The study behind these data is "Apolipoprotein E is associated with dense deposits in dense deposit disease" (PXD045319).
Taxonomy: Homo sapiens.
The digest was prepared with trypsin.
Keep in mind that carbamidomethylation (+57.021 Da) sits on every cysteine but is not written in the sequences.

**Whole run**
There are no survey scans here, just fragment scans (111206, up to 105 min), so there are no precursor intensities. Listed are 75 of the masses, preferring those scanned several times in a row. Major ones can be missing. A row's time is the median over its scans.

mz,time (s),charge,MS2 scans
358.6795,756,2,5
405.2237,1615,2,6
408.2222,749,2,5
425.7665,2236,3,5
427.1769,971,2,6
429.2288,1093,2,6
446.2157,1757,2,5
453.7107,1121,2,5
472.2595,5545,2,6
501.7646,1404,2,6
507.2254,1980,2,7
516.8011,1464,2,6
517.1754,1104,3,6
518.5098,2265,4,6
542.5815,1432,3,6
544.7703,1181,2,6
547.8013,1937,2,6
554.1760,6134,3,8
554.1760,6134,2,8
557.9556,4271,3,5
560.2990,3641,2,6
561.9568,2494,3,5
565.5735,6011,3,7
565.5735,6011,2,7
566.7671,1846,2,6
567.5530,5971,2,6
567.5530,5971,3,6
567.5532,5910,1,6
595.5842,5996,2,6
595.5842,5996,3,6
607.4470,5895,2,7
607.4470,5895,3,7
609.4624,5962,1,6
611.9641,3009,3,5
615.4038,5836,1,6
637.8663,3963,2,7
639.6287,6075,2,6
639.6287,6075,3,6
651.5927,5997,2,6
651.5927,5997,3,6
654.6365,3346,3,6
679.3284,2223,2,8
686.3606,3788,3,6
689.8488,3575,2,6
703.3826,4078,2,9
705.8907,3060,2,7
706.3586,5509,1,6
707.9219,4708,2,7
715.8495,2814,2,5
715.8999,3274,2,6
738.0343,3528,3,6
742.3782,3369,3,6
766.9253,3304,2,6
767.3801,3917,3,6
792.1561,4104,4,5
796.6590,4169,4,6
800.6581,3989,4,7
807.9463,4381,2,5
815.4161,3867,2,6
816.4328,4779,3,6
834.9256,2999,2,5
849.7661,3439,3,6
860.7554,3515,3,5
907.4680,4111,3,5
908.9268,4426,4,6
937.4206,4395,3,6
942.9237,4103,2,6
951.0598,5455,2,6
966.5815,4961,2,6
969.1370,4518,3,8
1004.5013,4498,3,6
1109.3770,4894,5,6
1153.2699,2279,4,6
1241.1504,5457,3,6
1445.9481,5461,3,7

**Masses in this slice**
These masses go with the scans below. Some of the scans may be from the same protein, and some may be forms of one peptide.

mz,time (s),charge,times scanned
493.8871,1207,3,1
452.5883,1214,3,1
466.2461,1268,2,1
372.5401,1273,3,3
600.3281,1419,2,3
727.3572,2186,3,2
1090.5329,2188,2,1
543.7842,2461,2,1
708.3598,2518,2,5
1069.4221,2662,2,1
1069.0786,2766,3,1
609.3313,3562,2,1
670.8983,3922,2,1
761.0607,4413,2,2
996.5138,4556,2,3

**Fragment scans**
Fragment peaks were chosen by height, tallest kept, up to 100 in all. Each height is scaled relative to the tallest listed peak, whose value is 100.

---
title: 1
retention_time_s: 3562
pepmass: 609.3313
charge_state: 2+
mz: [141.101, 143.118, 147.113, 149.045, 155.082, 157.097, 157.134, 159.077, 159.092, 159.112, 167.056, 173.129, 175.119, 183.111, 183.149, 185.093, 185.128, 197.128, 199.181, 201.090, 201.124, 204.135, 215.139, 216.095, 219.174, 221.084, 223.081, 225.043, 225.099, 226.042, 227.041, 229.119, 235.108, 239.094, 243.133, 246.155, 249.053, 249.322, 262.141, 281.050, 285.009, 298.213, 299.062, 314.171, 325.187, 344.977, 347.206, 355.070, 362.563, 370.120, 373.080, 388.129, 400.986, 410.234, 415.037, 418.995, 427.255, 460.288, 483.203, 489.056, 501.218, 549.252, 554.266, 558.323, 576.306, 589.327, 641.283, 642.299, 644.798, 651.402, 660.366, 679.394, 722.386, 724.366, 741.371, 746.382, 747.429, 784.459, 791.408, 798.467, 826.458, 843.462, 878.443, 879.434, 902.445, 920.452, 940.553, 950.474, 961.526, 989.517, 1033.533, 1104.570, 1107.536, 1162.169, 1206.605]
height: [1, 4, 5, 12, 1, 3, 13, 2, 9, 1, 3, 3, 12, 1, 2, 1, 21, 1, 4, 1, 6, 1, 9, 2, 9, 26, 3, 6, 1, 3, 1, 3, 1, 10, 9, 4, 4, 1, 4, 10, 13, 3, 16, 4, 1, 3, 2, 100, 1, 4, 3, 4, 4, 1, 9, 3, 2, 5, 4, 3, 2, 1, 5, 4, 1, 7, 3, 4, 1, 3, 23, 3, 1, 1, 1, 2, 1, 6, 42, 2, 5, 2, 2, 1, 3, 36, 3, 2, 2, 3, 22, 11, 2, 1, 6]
Assigned peaks: y1 +R 175.119 | y2 +A 246.155 | y3 +T 347.206 | y4 +L 460.288 | y5 +E 589.327 | y6 +A 660.366 | y7 +M 791.408 | y8 +E 920.452 | y9 +L 1033.533 | y10 +A 1104.570 | b2 +LA 185.128 | b3 +L 298.213 | b4 +E 427.255 | y8-18 902.445 | a2 157.134 | ALE internal 314.171
Best candidate: LALEMAELTAR (firm)
From: Moesin (MSN, P26038)

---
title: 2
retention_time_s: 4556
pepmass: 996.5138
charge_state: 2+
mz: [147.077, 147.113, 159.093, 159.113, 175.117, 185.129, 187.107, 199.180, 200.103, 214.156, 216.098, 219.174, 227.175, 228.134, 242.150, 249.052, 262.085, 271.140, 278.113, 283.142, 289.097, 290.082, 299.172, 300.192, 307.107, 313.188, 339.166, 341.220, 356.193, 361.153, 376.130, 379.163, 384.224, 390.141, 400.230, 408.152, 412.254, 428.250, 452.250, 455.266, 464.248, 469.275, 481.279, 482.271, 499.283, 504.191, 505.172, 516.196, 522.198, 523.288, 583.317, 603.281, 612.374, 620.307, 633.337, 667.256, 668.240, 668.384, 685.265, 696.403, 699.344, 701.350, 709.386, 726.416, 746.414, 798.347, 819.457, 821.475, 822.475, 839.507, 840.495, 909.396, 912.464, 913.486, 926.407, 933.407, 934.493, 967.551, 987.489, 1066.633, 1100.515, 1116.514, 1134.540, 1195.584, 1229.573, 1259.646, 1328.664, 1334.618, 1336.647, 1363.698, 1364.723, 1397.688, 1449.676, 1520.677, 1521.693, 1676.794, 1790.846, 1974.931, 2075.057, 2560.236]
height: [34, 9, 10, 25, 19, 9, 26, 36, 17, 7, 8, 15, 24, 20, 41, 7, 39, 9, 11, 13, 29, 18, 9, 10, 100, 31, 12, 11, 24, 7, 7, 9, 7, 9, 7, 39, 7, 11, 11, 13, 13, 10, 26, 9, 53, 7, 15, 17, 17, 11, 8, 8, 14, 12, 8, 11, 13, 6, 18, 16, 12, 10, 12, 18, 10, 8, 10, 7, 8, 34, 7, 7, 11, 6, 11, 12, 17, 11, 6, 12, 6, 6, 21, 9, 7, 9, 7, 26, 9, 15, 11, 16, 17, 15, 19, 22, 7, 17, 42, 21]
Assigned peaks: y1 +Q 147.077 | y2 +C 307.107 | y3 +T 408.152 | y4 +N 522.198 | y5 +Y 685.265 | y6 +I 798.347 | y7 +Q 926.407 | b2 +SV 187.107 | b3 +L 300.192 | b4 +Q 428.250 | b5 +A 499.283 | b6 +I 612.374 | b7 +N 726.416 | b8 +L 839.507 | b9 +Q 967.551 | b10 +V 1066.633 | y2-18 289.097 | y2-17 290.082 | y3-18 390.141 | y4-18 504.191 | y4-17 505.172 | y5-18 667.256 | y5-17 668.240 | b5-18 481.279 | b7-17 709.386 | b8-18 821.475 | b8-17 822.475 | a2 159.113 | AIN internal 299.172 | LQA internal 313.188 | VLQ internal 341.220 | NLQ internal 356.193 | YNT-18 internal 361.153 | NTC internal 376.130 | YNT internal 379.163 | VLQA internal 412.254 | NLQV internal 455.266 | INLQ internal 469.275
Best candidate: SVLQAINLQVQIYNTCQ (firm)
From: Laminin subunit beta-2 (LAMB2, P55268)

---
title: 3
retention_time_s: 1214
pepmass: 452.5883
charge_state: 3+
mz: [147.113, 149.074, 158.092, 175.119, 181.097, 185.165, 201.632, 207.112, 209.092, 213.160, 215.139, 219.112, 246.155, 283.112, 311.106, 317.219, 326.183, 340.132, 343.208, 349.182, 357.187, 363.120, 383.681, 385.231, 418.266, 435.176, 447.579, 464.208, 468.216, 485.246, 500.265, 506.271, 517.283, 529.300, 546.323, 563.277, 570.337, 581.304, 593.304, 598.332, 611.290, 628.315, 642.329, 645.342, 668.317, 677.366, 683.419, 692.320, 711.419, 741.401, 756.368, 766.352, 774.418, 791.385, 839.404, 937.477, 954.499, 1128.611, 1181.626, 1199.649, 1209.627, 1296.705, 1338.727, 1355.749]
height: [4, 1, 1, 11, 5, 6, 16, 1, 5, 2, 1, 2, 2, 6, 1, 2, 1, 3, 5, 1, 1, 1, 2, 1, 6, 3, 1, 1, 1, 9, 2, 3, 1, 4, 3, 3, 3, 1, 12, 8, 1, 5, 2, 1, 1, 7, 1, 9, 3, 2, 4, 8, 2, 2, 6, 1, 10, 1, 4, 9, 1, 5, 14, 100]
Assigned peaks: y1 +R 175.119 | y3^2 +AR 201.632 | y4 +D 517.283 | y5 +Q 645.342 | y9 1128.611 | y10 +A 1199.649 | b3 +RAE 357.187 | b4 +Q 485.246 | b5 +L 598.332 | b6 +L 711.419 | b8 +QD 954.499 | y1-17 158.092 | y3-17 385.231 | y5-17 628.315 | y6-17 741.401 | b4-17 468.216 | b5-17 581.304 | b8-17 937.477 | a5 570.337 | a6 683.419 | precursor 1355.749
Best candidate: RAEQLLQDARR (firm)
From: Laminin subunit beta-2 (LAMB2, P55268)
Likely interfering peptide: LVEVDSSR (2+), giving b2 213.160 | y3 349.182 | y4 464.208 | y5 563.277 | y6 692.320 | y7 791.385

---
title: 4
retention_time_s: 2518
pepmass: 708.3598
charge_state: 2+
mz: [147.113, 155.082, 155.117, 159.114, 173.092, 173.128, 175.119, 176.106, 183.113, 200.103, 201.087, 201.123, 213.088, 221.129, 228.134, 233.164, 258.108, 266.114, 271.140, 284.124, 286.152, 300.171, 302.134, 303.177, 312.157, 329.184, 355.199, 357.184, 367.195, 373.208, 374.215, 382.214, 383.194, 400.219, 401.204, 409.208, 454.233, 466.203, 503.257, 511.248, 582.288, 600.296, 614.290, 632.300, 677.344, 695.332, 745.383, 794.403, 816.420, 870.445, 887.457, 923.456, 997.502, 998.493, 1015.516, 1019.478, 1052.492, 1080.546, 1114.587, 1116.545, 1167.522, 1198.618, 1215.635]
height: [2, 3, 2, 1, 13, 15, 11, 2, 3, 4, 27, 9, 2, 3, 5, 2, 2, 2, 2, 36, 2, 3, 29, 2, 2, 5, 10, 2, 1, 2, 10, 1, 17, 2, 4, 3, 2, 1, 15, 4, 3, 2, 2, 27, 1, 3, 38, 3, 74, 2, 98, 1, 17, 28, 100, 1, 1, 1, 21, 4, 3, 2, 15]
Assigned peaks: y1 +R 175.119 | y2 +Q 303.177 | y3 +A 374.215 | y4 +E 503.257 | y5 +E 632.300 | y6 +L 745.383 | y7 +A 816.420 | y8 +A 887.457 | y9 +Q 1015.516 | y10 +V 1114.587 | y11 +T 1215.635 | b2 +AE 201.087 | b3 +T 302.134 | b4 +V 401.204 | b6 +QA 600.296 | y2-17 286.152 | y3-17 357.184 | y5-18 614.290 | y9-18 997.502 | y9-17 998.493 | y11-17 1198.618 | b3-18 284.124 | b4-18 383.194 | b5-18 511.248 | b6-18 582.288 | a2 173.092 | a4 373.208 | TV-28 internal 173.128 | TV-18 internal 183.113 | QA internal 200.103 | TV internal 201.123 | VQ internal 228.134 | QAA internal 271.140 | TVQ internal 329.184 | TVQA internal 400.219
Best candidate: AETVQAALEEAQR (firm)
From: Laminin subunit beta-2 (LAMB2, P55268)

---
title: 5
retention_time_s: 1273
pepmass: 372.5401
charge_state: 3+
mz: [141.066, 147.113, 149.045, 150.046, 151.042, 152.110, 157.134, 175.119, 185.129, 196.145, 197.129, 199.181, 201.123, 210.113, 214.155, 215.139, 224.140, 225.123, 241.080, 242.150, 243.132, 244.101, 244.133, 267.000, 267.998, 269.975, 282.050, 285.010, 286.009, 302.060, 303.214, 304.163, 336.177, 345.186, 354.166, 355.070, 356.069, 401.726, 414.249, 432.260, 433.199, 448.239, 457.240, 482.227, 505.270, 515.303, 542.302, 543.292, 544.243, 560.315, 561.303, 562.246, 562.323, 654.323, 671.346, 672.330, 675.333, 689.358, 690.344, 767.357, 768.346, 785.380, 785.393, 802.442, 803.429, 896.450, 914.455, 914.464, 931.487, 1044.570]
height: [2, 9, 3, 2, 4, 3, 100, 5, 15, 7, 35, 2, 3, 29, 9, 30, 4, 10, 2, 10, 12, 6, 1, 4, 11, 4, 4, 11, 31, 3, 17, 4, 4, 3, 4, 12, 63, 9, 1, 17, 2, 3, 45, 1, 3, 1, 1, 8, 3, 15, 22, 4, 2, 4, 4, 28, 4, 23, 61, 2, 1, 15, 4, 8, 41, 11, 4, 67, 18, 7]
Assigned peaks: y1 +K 147.113 | y2 +R 303.214 | y2^2 152.110 | y3 +E 432.260 | y4 +Q 560.315 | y5 +E 689.358 | y5^2 345.186 | y6 +L 802.442 | y6^2 401.726 | y7 +E 931.487 | y8 +L 1044.570 | b2 +AL 185.129 | y3-18 414.249 | y4-18 542.302 | y4-17 543.292 | y5-18 671.346 | y5-17 672.330 | y5-18^2 336.177 | y7-17 914.455 | y7-18^2 457.240 | a2 157.134
Best candidate: ALELEQERK (firm)
From: Moesin (MSN, P26038)

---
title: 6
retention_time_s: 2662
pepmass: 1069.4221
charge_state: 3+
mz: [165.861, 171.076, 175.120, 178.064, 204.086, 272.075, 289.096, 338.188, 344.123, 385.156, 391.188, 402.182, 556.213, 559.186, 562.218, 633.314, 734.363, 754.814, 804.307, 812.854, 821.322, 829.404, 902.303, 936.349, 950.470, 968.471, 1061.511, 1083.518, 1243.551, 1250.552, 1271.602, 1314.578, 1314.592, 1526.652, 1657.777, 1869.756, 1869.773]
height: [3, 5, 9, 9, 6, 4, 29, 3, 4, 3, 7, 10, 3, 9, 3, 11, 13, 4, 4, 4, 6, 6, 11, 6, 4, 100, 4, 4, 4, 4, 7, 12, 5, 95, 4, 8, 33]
Assigned peaks: y1 +R 175.120 | y5 633.314 | y6 +T 734.363 | y8 +PH 968.471 | y9 +D 1083.518 | y10 +C 1243.551 | y11 +A 1314.578 | y13 +PD 1526.652 | y16 +PMD 1869.773 | b2 +CQ 289.096 | b3 +L 402.182 | b4 +C 562.218 | y8-18 950.470 | y13-18^2 754.814 | b2-17 272.075 | b3-17 385.156 | PMDPD internal 556.213 | PDACD internal 559.186
Best candidate: CQLCECSGNIDPMDPDACDPHTGQCLR (good)
From: Laminin subunit beta-2 (LAMB2, P55268)

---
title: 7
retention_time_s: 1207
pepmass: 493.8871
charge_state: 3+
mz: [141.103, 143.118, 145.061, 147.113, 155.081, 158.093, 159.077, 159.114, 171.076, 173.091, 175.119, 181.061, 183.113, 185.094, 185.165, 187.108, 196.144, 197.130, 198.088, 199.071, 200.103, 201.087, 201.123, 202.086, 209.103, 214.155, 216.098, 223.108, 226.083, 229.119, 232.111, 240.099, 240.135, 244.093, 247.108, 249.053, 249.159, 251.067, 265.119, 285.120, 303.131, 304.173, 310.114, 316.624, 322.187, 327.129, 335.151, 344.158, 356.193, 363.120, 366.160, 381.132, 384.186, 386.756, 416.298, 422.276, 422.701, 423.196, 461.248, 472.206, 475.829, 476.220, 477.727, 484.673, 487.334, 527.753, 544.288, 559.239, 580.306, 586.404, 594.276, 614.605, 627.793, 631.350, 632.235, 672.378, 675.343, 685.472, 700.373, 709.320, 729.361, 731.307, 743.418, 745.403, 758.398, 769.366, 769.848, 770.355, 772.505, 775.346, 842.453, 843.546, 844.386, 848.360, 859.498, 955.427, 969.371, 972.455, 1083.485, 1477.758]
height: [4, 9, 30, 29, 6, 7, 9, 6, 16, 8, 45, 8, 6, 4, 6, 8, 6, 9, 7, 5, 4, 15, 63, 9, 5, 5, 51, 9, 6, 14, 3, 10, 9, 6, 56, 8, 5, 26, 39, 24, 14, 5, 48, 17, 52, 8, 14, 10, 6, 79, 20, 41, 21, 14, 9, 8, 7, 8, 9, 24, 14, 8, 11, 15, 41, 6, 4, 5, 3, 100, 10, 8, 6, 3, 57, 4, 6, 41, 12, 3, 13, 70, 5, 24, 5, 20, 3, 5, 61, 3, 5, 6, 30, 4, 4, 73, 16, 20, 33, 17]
Assigned peaks: y1 +R 175.119 | y2 +C 335.151 | y3 +H 472.206 | y4 +C 632.235 | y4^2 316.624 | y5 +V 731.307 | y5^2 366.160 | y6 +I 844.386 | y6^2 422.701 | y7 +Q 972.455 | y9^2 +SQ 594.276 | y1-17 158.093 | y7-17 955.427 | y8-17 1083.485 | a2 265.119 | SQQ internal 344.158
Best candidate: EYSQQIVCHCR (firm)
From: Laminin subunit beta-2 (LAMB2, P55268)

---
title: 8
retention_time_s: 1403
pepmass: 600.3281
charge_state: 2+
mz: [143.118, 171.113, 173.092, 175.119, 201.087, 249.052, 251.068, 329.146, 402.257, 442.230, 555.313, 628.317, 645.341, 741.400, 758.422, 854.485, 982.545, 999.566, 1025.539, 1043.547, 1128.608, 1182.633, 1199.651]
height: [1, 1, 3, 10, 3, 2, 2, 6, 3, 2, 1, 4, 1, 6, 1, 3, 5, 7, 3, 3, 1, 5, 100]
Compared with scan 3, the neutral mass is about 156.10 Da lighter. Shared peaks include scan 3's y1, y5 and y9. Shifted by that mass: scan 3's b3 to 201.087 (b2 here), b4 to 329.146 (b3 here), b5 to 442.230 (b4 here), b6 to 555.313 (b5 here).
Assigned peaks: y1 +R 175.119 | y3 +AR 402.257 | y5 +QD 645.341 | y6 +L 758.422 | y8 +QL 999.566 | y9 +E 1128.608 | b2 +AE 201.087 | b3 +Q 329.146 | b4 +L 442.230 | b5 +L 555.313 | b9 1025.539 | y5-17 628.317 | y6-17 741.400 | y7-17 854.485 | y8-17 982.545 | a2 173.092 | precursor 1199.651
Best candidate: AEQLLQDARR (firm)
From: Laminin subunit beta-2 (LAMB2, P55268)

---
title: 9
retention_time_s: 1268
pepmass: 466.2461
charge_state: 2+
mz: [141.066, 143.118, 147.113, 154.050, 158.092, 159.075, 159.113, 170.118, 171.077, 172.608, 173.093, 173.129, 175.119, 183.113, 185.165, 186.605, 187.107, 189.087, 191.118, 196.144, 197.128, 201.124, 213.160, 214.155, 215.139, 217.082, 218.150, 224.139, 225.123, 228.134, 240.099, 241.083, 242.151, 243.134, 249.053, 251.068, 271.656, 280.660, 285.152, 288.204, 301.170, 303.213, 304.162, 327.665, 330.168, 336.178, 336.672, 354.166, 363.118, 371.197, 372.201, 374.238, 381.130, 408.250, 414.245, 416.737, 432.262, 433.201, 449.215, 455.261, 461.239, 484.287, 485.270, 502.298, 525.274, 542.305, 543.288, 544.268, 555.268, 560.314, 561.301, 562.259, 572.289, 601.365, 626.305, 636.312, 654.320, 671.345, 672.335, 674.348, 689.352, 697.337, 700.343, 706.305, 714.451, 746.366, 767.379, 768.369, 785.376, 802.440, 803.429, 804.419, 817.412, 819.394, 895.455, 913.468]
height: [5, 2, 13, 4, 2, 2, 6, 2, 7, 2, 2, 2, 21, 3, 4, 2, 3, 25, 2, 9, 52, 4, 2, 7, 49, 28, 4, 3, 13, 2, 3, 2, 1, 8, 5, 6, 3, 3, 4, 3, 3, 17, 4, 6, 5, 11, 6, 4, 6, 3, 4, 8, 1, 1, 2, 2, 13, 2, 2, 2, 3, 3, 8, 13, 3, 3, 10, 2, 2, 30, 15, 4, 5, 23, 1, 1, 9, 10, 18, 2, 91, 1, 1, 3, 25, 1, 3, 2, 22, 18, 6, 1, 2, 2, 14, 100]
Against scan 5, this peptide measures about 184.12 Da lighter. Shared peaks include scan 5's y1, y2, y4, y5 and y6.
Assigned peaks: y1 +K 147.113 | y2 +R 303.213 | y4 +QE 560.314 | y4^2 280.660 | y5 +E 689.352 | y6 +L 802.440 | b2 +EL 243.134 | b6 785.376 | y3-18 414.245 | y4-18 542.305 | y4-17 543.288 | y4-18^2 271.656 | y5-18 671.345 | y5-17 672.335 | y5-18^2 336.178 | y5-17^2 336.672 | b2-18 225.123 | b3-18 354.166 | a2 215.139
Best candidate: ELEQERK (firm)
From: Moesin (MSN, P26038) (or a close relative)

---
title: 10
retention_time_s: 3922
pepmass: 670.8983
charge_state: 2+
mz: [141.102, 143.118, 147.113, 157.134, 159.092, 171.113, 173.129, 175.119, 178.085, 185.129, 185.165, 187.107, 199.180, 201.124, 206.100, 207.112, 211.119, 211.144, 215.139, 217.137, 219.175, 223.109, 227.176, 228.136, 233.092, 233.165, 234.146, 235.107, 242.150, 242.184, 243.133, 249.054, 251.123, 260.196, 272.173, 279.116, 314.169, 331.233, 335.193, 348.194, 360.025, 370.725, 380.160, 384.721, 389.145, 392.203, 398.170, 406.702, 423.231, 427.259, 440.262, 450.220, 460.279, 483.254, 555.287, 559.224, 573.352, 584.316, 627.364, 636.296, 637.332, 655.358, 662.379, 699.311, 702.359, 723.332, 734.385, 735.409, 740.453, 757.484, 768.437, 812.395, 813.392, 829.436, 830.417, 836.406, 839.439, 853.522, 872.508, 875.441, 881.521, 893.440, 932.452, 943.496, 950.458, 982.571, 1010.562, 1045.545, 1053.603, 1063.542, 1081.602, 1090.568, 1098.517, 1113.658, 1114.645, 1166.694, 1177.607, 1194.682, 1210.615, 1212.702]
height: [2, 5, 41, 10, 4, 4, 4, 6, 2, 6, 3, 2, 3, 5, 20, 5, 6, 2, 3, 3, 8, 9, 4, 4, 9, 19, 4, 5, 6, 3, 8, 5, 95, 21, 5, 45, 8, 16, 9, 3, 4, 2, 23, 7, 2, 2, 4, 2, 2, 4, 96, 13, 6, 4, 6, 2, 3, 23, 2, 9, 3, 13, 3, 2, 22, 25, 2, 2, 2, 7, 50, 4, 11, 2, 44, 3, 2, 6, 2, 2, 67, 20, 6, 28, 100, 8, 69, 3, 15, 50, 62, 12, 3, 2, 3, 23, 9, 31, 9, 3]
Assigned peaks: y1 +K 147.113 | y2 +L 260.196 | y3 +A 331.233 | y4 +E 460.279 | y7 +ALL 757.484 | y8 +D 872.508 | y10 +QL 1113.658 | b5 584.316 | b6 +A 655.358 | b7 +L 768.437 | b7^2 384.721 | b8 +L 881.521 | b9 +E 1010.562 | b10 +A 1081.602 | b11 +L 1194.682 | y2-18 242.184 | y7-17 740.453 | b2-17 211.119 | a8 853.522 | a9 982.571 | a10 1053.603 | a11 1166.694 | precursor-17^2 662.379 | LEA internal 314.169
Best candidate: ARQLDALLEALK (firm)
From: Laminin subunit beta-2 (LAMB2, P55268)

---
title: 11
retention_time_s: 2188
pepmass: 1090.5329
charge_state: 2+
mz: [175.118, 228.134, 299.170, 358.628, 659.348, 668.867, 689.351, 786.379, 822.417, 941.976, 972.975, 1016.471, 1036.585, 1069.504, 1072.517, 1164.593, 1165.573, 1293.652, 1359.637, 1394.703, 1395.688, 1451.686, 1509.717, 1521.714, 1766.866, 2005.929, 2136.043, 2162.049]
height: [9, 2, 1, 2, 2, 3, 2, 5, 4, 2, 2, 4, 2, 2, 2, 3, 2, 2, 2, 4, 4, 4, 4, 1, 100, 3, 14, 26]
Assigned peaks: y1 +R 175.118 | y5 659.348 | y6 +Y 822.417 | y9 +QTL 1164.593 | y10 +E 1293.652 | y11 +T 1394.703 | y12 +D 1509.717 | y14 +TR 1766.866 | b3 +GAV 228.134 | b4 +A 299.170 | b8 786.379 | b10 +TE 1016.471 | b14 1521.714 | b18 2005.929
Best candidate: GAVADTRDTEQTLYQVQER (firm)
From: Laminin subunit beta-2 (LAMB2, P55268)

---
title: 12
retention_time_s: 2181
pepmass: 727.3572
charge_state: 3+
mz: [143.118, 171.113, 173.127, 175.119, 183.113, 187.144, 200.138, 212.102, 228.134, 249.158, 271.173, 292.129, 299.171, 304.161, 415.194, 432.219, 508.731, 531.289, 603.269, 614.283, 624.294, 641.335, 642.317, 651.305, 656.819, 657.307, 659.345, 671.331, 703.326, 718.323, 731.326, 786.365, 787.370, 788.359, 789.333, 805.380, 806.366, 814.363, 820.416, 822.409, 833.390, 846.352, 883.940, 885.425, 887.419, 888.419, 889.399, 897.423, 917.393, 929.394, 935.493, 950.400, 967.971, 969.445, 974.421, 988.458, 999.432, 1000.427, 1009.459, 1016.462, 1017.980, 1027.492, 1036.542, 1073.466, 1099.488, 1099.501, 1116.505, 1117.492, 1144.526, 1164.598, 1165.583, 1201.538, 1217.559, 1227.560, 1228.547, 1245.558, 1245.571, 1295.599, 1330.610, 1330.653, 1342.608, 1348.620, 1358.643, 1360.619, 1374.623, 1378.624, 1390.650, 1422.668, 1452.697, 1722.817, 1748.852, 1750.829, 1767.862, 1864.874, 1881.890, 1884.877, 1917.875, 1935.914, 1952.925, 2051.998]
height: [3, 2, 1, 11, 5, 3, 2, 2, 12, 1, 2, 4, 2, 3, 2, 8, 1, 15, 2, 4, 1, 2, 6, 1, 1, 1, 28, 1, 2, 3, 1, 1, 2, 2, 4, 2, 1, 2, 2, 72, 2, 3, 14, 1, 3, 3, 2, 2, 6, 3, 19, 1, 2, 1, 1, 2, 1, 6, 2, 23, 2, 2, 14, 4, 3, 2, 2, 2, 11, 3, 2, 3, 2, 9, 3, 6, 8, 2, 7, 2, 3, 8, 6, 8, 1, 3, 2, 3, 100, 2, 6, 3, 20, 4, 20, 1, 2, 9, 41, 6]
Same neutral mass as scan 11, in a different charge state and at about the same time. Recurring here: scan 11's b3, b4, b10, y1, y5, y6 and y9.
Assigned peaks: y1 +R 175.119 | y2 +E 304.161 | y3 +Q 432.219 | y4 +V 531.289 | y5 +Q 659.345 | y6 +Y 822.409 | y7 +L 935.493 | y8 +T 1036.542 | y9 +Q 1164.598 | y14^2 883.940 | y15 +D 1881.890 | y16 +A 1952.925 | y17 +V 2051.998 | b3 +GAV 228.134 | b4 +A 299.171 | b9 887.419 | b10 +E 1016.462 | b10^2 508.731 | b11 +Q 1144.526 | b12 +T 1245.571 | b13 +L 1358.643 | b16 +YQV 1748.852 | y3-17 415.194 | y5-18 641.335 | y5-17 642.317 | y6-17 805.380 | y15-17 1864.874 | y16-17 1935.914 | y16-18^2 967.971 | y17-17^2 1017.980 | b10-17 999.432 | b12-18 1227.560 | b12-17 1228.547 | b12-18^2 614.283 | a3 200.138 | a13 1330.653 | AV-28 internal 143.118 | AV internal 171.113 | YQ internal 292.129
Best candidate: GAVADTRDTEQTLYQVQER (firm)
From: Laminin subunit beta-2 (LAMB2, P55268)

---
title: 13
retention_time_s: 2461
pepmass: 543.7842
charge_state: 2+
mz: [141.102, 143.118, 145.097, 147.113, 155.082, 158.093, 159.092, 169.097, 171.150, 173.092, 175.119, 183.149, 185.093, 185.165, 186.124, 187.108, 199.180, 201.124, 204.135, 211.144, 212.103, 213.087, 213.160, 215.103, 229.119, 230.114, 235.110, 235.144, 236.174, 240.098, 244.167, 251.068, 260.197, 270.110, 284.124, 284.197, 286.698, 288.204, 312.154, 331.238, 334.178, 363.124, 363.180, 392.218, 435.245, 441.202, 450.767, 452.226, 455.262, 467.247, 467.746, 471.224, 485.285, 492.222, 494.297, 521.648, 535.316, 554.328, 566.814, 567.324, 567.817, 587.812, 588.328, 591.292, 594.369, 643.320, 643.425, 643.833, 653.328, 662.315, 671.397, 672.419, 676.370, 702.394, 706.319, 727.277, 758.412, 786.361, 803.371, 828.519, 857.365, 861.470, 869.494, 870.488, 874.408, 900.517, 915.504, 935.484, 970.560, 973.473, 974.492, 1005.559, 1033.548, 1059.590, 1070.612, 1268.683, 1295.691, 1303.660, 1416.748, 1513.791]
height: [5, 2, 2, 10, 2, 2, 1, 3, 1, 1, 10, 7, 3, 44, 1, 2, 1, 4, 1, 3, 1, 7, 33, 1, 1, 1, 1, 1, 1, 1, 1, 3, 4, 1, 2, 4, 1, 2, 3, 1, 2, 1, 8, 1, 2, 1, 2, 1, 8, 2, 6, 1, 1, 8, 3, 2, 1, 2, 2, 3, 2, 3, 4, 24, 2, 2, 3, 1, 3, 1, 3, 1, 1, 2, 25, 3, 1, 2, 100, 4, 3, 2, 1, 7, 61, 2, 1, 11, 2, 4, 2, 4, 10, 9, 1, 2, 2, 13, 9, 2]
Assigned peaks: y1 +R 175.119 | y3 +GM 363.180 | y4 +E 492.222 | y5 +V 591.292 | y6 +D 706.319 | y7 +P 803.371 | y8 +A 874.408 | y9 +V 973.473 | b2 +LV 213.160 | b3 +A 284.197 | y1-17 158.093 | a2 185.165 | AP-28 internal 141.102 | AP internal 169.097 | PD-28 internal 185.093 | DV-28 internal 187.108 | VE-28 internal 201.124 | PD internal 213.087 | DV internal 215.103 | VE internal 229.119 | APD internal 284.124 | PDV internal 312.154
Best candidate: LVAPDVEGMR (firm)
From: Zinc finger protein 185 (ZNF185, O15231)

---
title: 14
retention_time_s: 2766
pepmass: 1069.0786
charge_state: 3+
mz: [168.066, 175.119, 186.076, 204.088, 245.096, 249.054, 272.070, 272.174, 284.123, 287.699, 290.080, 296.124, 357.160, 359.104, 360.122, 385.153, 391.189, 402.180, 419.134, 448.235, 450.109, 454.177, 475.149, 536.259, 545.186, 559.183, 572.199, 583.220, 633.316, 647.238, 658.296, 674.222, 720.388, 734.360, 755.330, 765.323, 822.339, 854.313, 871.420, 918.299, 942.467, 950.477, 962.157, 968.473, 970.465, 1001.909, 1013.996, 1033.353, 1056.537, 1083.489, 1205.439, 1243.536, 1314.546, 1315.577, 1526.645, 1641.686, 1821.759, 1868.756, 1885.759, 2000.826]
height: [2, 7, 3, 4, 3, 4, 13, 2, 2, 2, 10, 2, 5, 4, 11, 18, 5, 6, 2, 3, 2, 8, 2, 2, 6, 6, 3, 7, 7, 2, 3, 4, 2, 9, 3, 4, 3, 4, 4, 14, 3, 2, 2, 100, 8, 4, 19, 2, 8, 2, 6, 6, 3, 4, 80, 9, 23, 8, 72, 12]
Assigned peaks: y1 +R 175.119 | y3 +CL 448.235 | y5 +GQ 633.316 | y6 +T 734.360 | y7 +H 871.420 | y8 +P 968.473 | y9 +D 1083.489 | y10 +C 1243.536 | y11 +A 1314.546 | y13 +PD 1526.645 | y14 +D 1641.686 | y16 +P(ox)M 1885.759 | b2 +CQ(-nh3) 272.070 | b3 +L 385.153 | b4 +C 545.186 | b5 +E 674.222 | b10 1205.439 | y8-18 950.477 | y16-17 1868.756 | a3 357.160 | P(ox)M internal 245.096 | PDA internal 284.123 | CE internal 290.080 | DP(ox)M internal 360.122 | QCL internal 402.180 | CSGN internal 419.134 | CEC internal 450.109 | DP(ox)MD internal 475.149 | PDACD internal 559.183 | P(ox)MDPD internal 572.199
Best candidate: CQ(-nh3)LCECSGNIDP(ox)MDPDACDPHTGQCLR (tentative); CQ(-nh3)LCECSGNIDPM(ox)DPDACDPHTGQCLR (speculative)
From: Laminin subunit beta-2 (LAMB2, P55268), if the peptide is right

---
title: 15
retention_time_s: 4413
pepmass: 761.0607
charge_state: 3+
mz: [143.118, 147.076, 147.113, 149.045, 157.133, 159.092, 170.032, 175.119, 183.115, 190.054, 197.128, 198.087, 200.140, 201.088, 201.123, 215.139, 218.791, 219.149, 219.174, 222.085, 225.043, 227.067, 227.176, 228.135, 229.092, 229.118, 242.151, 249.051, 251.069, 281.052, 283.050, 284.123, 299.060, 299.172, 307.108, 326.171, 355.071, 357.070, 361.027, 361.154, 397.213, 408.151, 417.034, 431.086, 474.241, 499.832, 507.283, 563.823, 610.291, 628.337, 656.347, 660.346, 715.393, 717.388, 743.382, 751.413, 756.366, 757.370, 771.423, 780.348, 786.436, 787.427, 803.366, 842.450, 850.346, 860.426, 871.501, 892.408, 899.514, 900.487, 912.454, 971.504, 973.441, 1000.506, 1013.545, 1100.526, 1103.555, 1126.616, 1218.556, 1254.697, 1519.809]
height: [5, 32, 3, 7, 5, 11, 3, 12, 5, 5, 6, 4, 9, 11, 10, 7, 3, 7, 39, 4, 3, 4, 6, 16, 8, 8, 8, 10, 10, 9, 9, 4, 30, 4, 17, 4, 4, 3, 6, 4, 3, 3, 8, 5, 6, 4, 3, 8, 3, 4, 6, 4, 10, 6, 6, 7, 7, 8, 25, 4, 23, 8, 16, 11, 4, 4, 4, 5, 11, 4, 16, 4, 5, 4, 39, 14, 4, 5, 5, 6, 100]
Assigned peaks: y1 +Q 147.076 | y2 +C 307.108 | y3 +T 408.151 | b4 474.241 | b6 +LQ 715.393 | b7 +A 786.436 | b8 +I 899.514 | b9 +N 1013.545 | b9^2 507.283 | b10^2 +L 563.823 | b11 +Q 1254.697 | y6-18 780.348 | b4-17^2 229.118 | AIN internal 299.172
Best candidate: MRSVLQAINLQVQIYNTCQ at M+2 (firm)
From: Laminin subunit beta-2 (LAMB2, P55268)

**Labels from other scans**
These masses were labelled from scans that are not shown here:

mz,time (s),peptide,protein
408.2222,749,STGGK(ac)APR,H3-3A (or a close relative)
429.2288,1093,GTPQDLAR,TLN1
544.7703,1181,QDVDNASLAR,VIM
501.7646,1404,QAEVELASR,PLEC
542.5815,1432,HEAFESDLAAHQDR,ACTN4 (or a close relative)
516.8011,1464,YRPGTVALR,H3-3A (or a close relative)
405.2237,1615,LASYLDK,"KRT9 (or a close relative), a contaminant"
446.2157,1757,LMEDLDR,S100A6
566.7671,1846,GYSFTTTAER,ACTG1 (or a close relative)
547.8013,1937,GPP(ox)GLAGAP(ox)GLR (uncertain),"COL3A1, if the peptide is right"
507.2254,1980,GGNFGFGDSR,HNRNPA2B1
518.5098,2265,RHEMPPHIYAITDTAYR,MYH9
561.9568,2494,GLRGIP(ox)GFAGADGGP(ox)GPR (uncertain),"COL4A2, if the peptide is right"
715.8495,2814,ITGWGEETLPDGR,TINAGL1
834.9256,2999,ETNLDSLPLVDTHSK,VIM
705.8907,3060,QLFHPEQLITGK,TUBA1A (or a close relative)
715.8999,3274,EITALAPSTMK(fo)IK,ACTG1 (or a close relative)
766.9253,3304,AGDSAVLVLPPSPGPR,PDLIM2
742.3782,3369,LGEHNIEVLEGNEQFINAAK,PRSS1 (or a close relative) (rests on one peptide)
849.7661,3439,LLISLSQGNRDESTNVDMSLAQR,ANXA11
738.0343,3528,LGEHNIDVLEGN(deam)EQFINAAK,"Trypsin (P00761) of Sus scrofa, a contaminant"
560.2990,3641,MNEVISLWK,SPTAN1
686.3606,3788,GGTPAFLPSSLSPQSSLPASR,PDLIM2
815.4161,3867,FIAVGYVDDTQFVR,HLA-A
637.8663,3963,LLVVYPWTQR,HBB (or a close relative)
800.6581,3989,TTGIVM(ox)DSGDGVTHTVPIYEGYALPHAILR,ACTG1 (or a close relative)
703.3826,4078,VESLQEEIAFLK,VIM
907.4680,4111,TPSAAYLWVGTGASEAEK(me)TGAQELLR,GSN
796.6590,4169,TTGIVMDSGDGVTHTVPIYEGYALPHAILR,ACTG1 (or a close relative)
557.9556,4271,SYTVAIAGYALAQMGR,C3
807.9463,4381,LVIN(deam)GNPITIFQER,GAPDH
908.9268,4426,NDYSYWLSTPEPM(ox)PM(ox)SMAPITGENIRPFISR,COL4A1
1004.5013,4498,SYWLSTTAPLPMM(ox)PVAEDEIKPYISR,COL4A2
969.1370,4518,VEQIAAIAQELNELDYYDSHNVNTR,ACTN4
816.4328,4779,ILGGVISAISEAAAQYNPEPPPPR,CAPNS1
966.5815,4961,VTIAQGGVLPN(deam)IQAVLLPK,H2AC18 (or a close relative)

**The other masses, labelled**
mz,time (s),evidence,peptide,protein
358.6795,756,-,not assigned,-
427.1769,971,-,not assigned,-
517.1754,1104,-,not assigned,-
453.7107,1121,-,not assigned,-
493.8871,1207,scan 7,EYSQQIVCHCR,LAMB2
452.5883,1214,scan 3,RAEQLLQDARR,LAMB2
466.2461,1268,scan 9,ELEQERK,MSN (or a close relative)
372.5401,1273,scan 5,ALELEQERK,MSN
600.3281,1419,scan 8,AEQLLQDARR,LAMB2
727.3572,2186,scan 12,GAVADTRDTEQTLYQVQER,LAMB2
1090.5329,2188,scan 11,GAVADTRDTEQTLYQVQER,LAMB2
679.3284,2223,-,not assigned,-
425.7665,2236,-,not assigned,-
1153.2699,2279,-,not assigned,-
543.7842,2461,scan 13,LVAPDVEGMR,ZNF185
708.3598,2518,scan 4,AETVQAALEEAQR,LAMB2
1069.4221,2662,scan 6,CQLCECSGNIDPMDPDACDPHTGQCLR,LAMB2
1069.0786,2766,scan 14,CQ(-nh3)LCECSGNIDP(ox)MDPDACDPHTGQCLR (only a guess),"LAMB2, if the peptide is right"
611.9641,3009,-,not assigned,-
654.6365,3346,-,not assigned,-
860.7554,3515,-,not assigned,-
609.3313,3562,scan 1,LALEMAELTAR,MSN
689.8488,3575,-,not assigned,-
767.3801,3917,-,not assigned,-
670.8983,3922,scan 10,ARQLDALLEALK,LAMB2
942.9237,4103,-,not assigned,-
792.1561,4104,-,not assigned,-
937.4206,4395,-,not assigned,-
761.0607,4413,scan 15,MRSVLQAINLQVQIYNTCQ at M+2,LAMB2
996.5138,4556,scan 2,SVLQAINLQVQIYNTCQ,LAMB2
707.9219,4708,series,"probably a PEG-type polymer or detergent, one of a series with steps of C2H4O",-
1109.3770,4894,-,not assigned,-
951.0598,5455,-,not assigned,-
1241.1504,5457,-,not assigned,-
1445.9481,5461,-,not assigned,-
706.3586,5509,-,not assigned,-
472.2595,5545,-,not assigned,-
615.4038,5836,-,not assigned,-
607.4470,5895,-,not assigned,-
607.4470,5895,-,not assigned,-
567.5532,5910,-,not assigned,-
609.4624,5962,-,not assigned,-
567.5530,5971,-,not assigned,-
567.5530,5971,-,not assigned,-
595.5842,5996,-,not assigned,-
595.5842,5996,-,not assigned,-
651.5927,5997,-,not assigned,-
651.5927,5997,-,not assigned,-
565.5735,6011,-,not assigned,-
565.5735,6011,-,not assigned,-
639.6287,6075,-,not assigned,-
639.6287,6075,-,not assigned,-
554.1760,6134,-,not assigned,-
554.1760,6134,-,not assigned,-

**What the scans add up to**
- Scans 1, 5 and 9: 3 peptides of Moesin (MSN, P26038). These scans cover residues 372-380 and 417-427 of its 577 residues. 1 of the peptides could also come from a close relative.
- Scans 2, 3, 4, 6, 7, 8, 10, 11, 12 and 15: 9 peptides of Laminin subunit beta-2 (LAMB2, P55268). These scans cover residues 947-957, 983-1009, 1582-1592, 1604-1616, 1627-1645, 1660-1671 and 1780-1798 of its 1798 residues. Scan 14 may belong here too.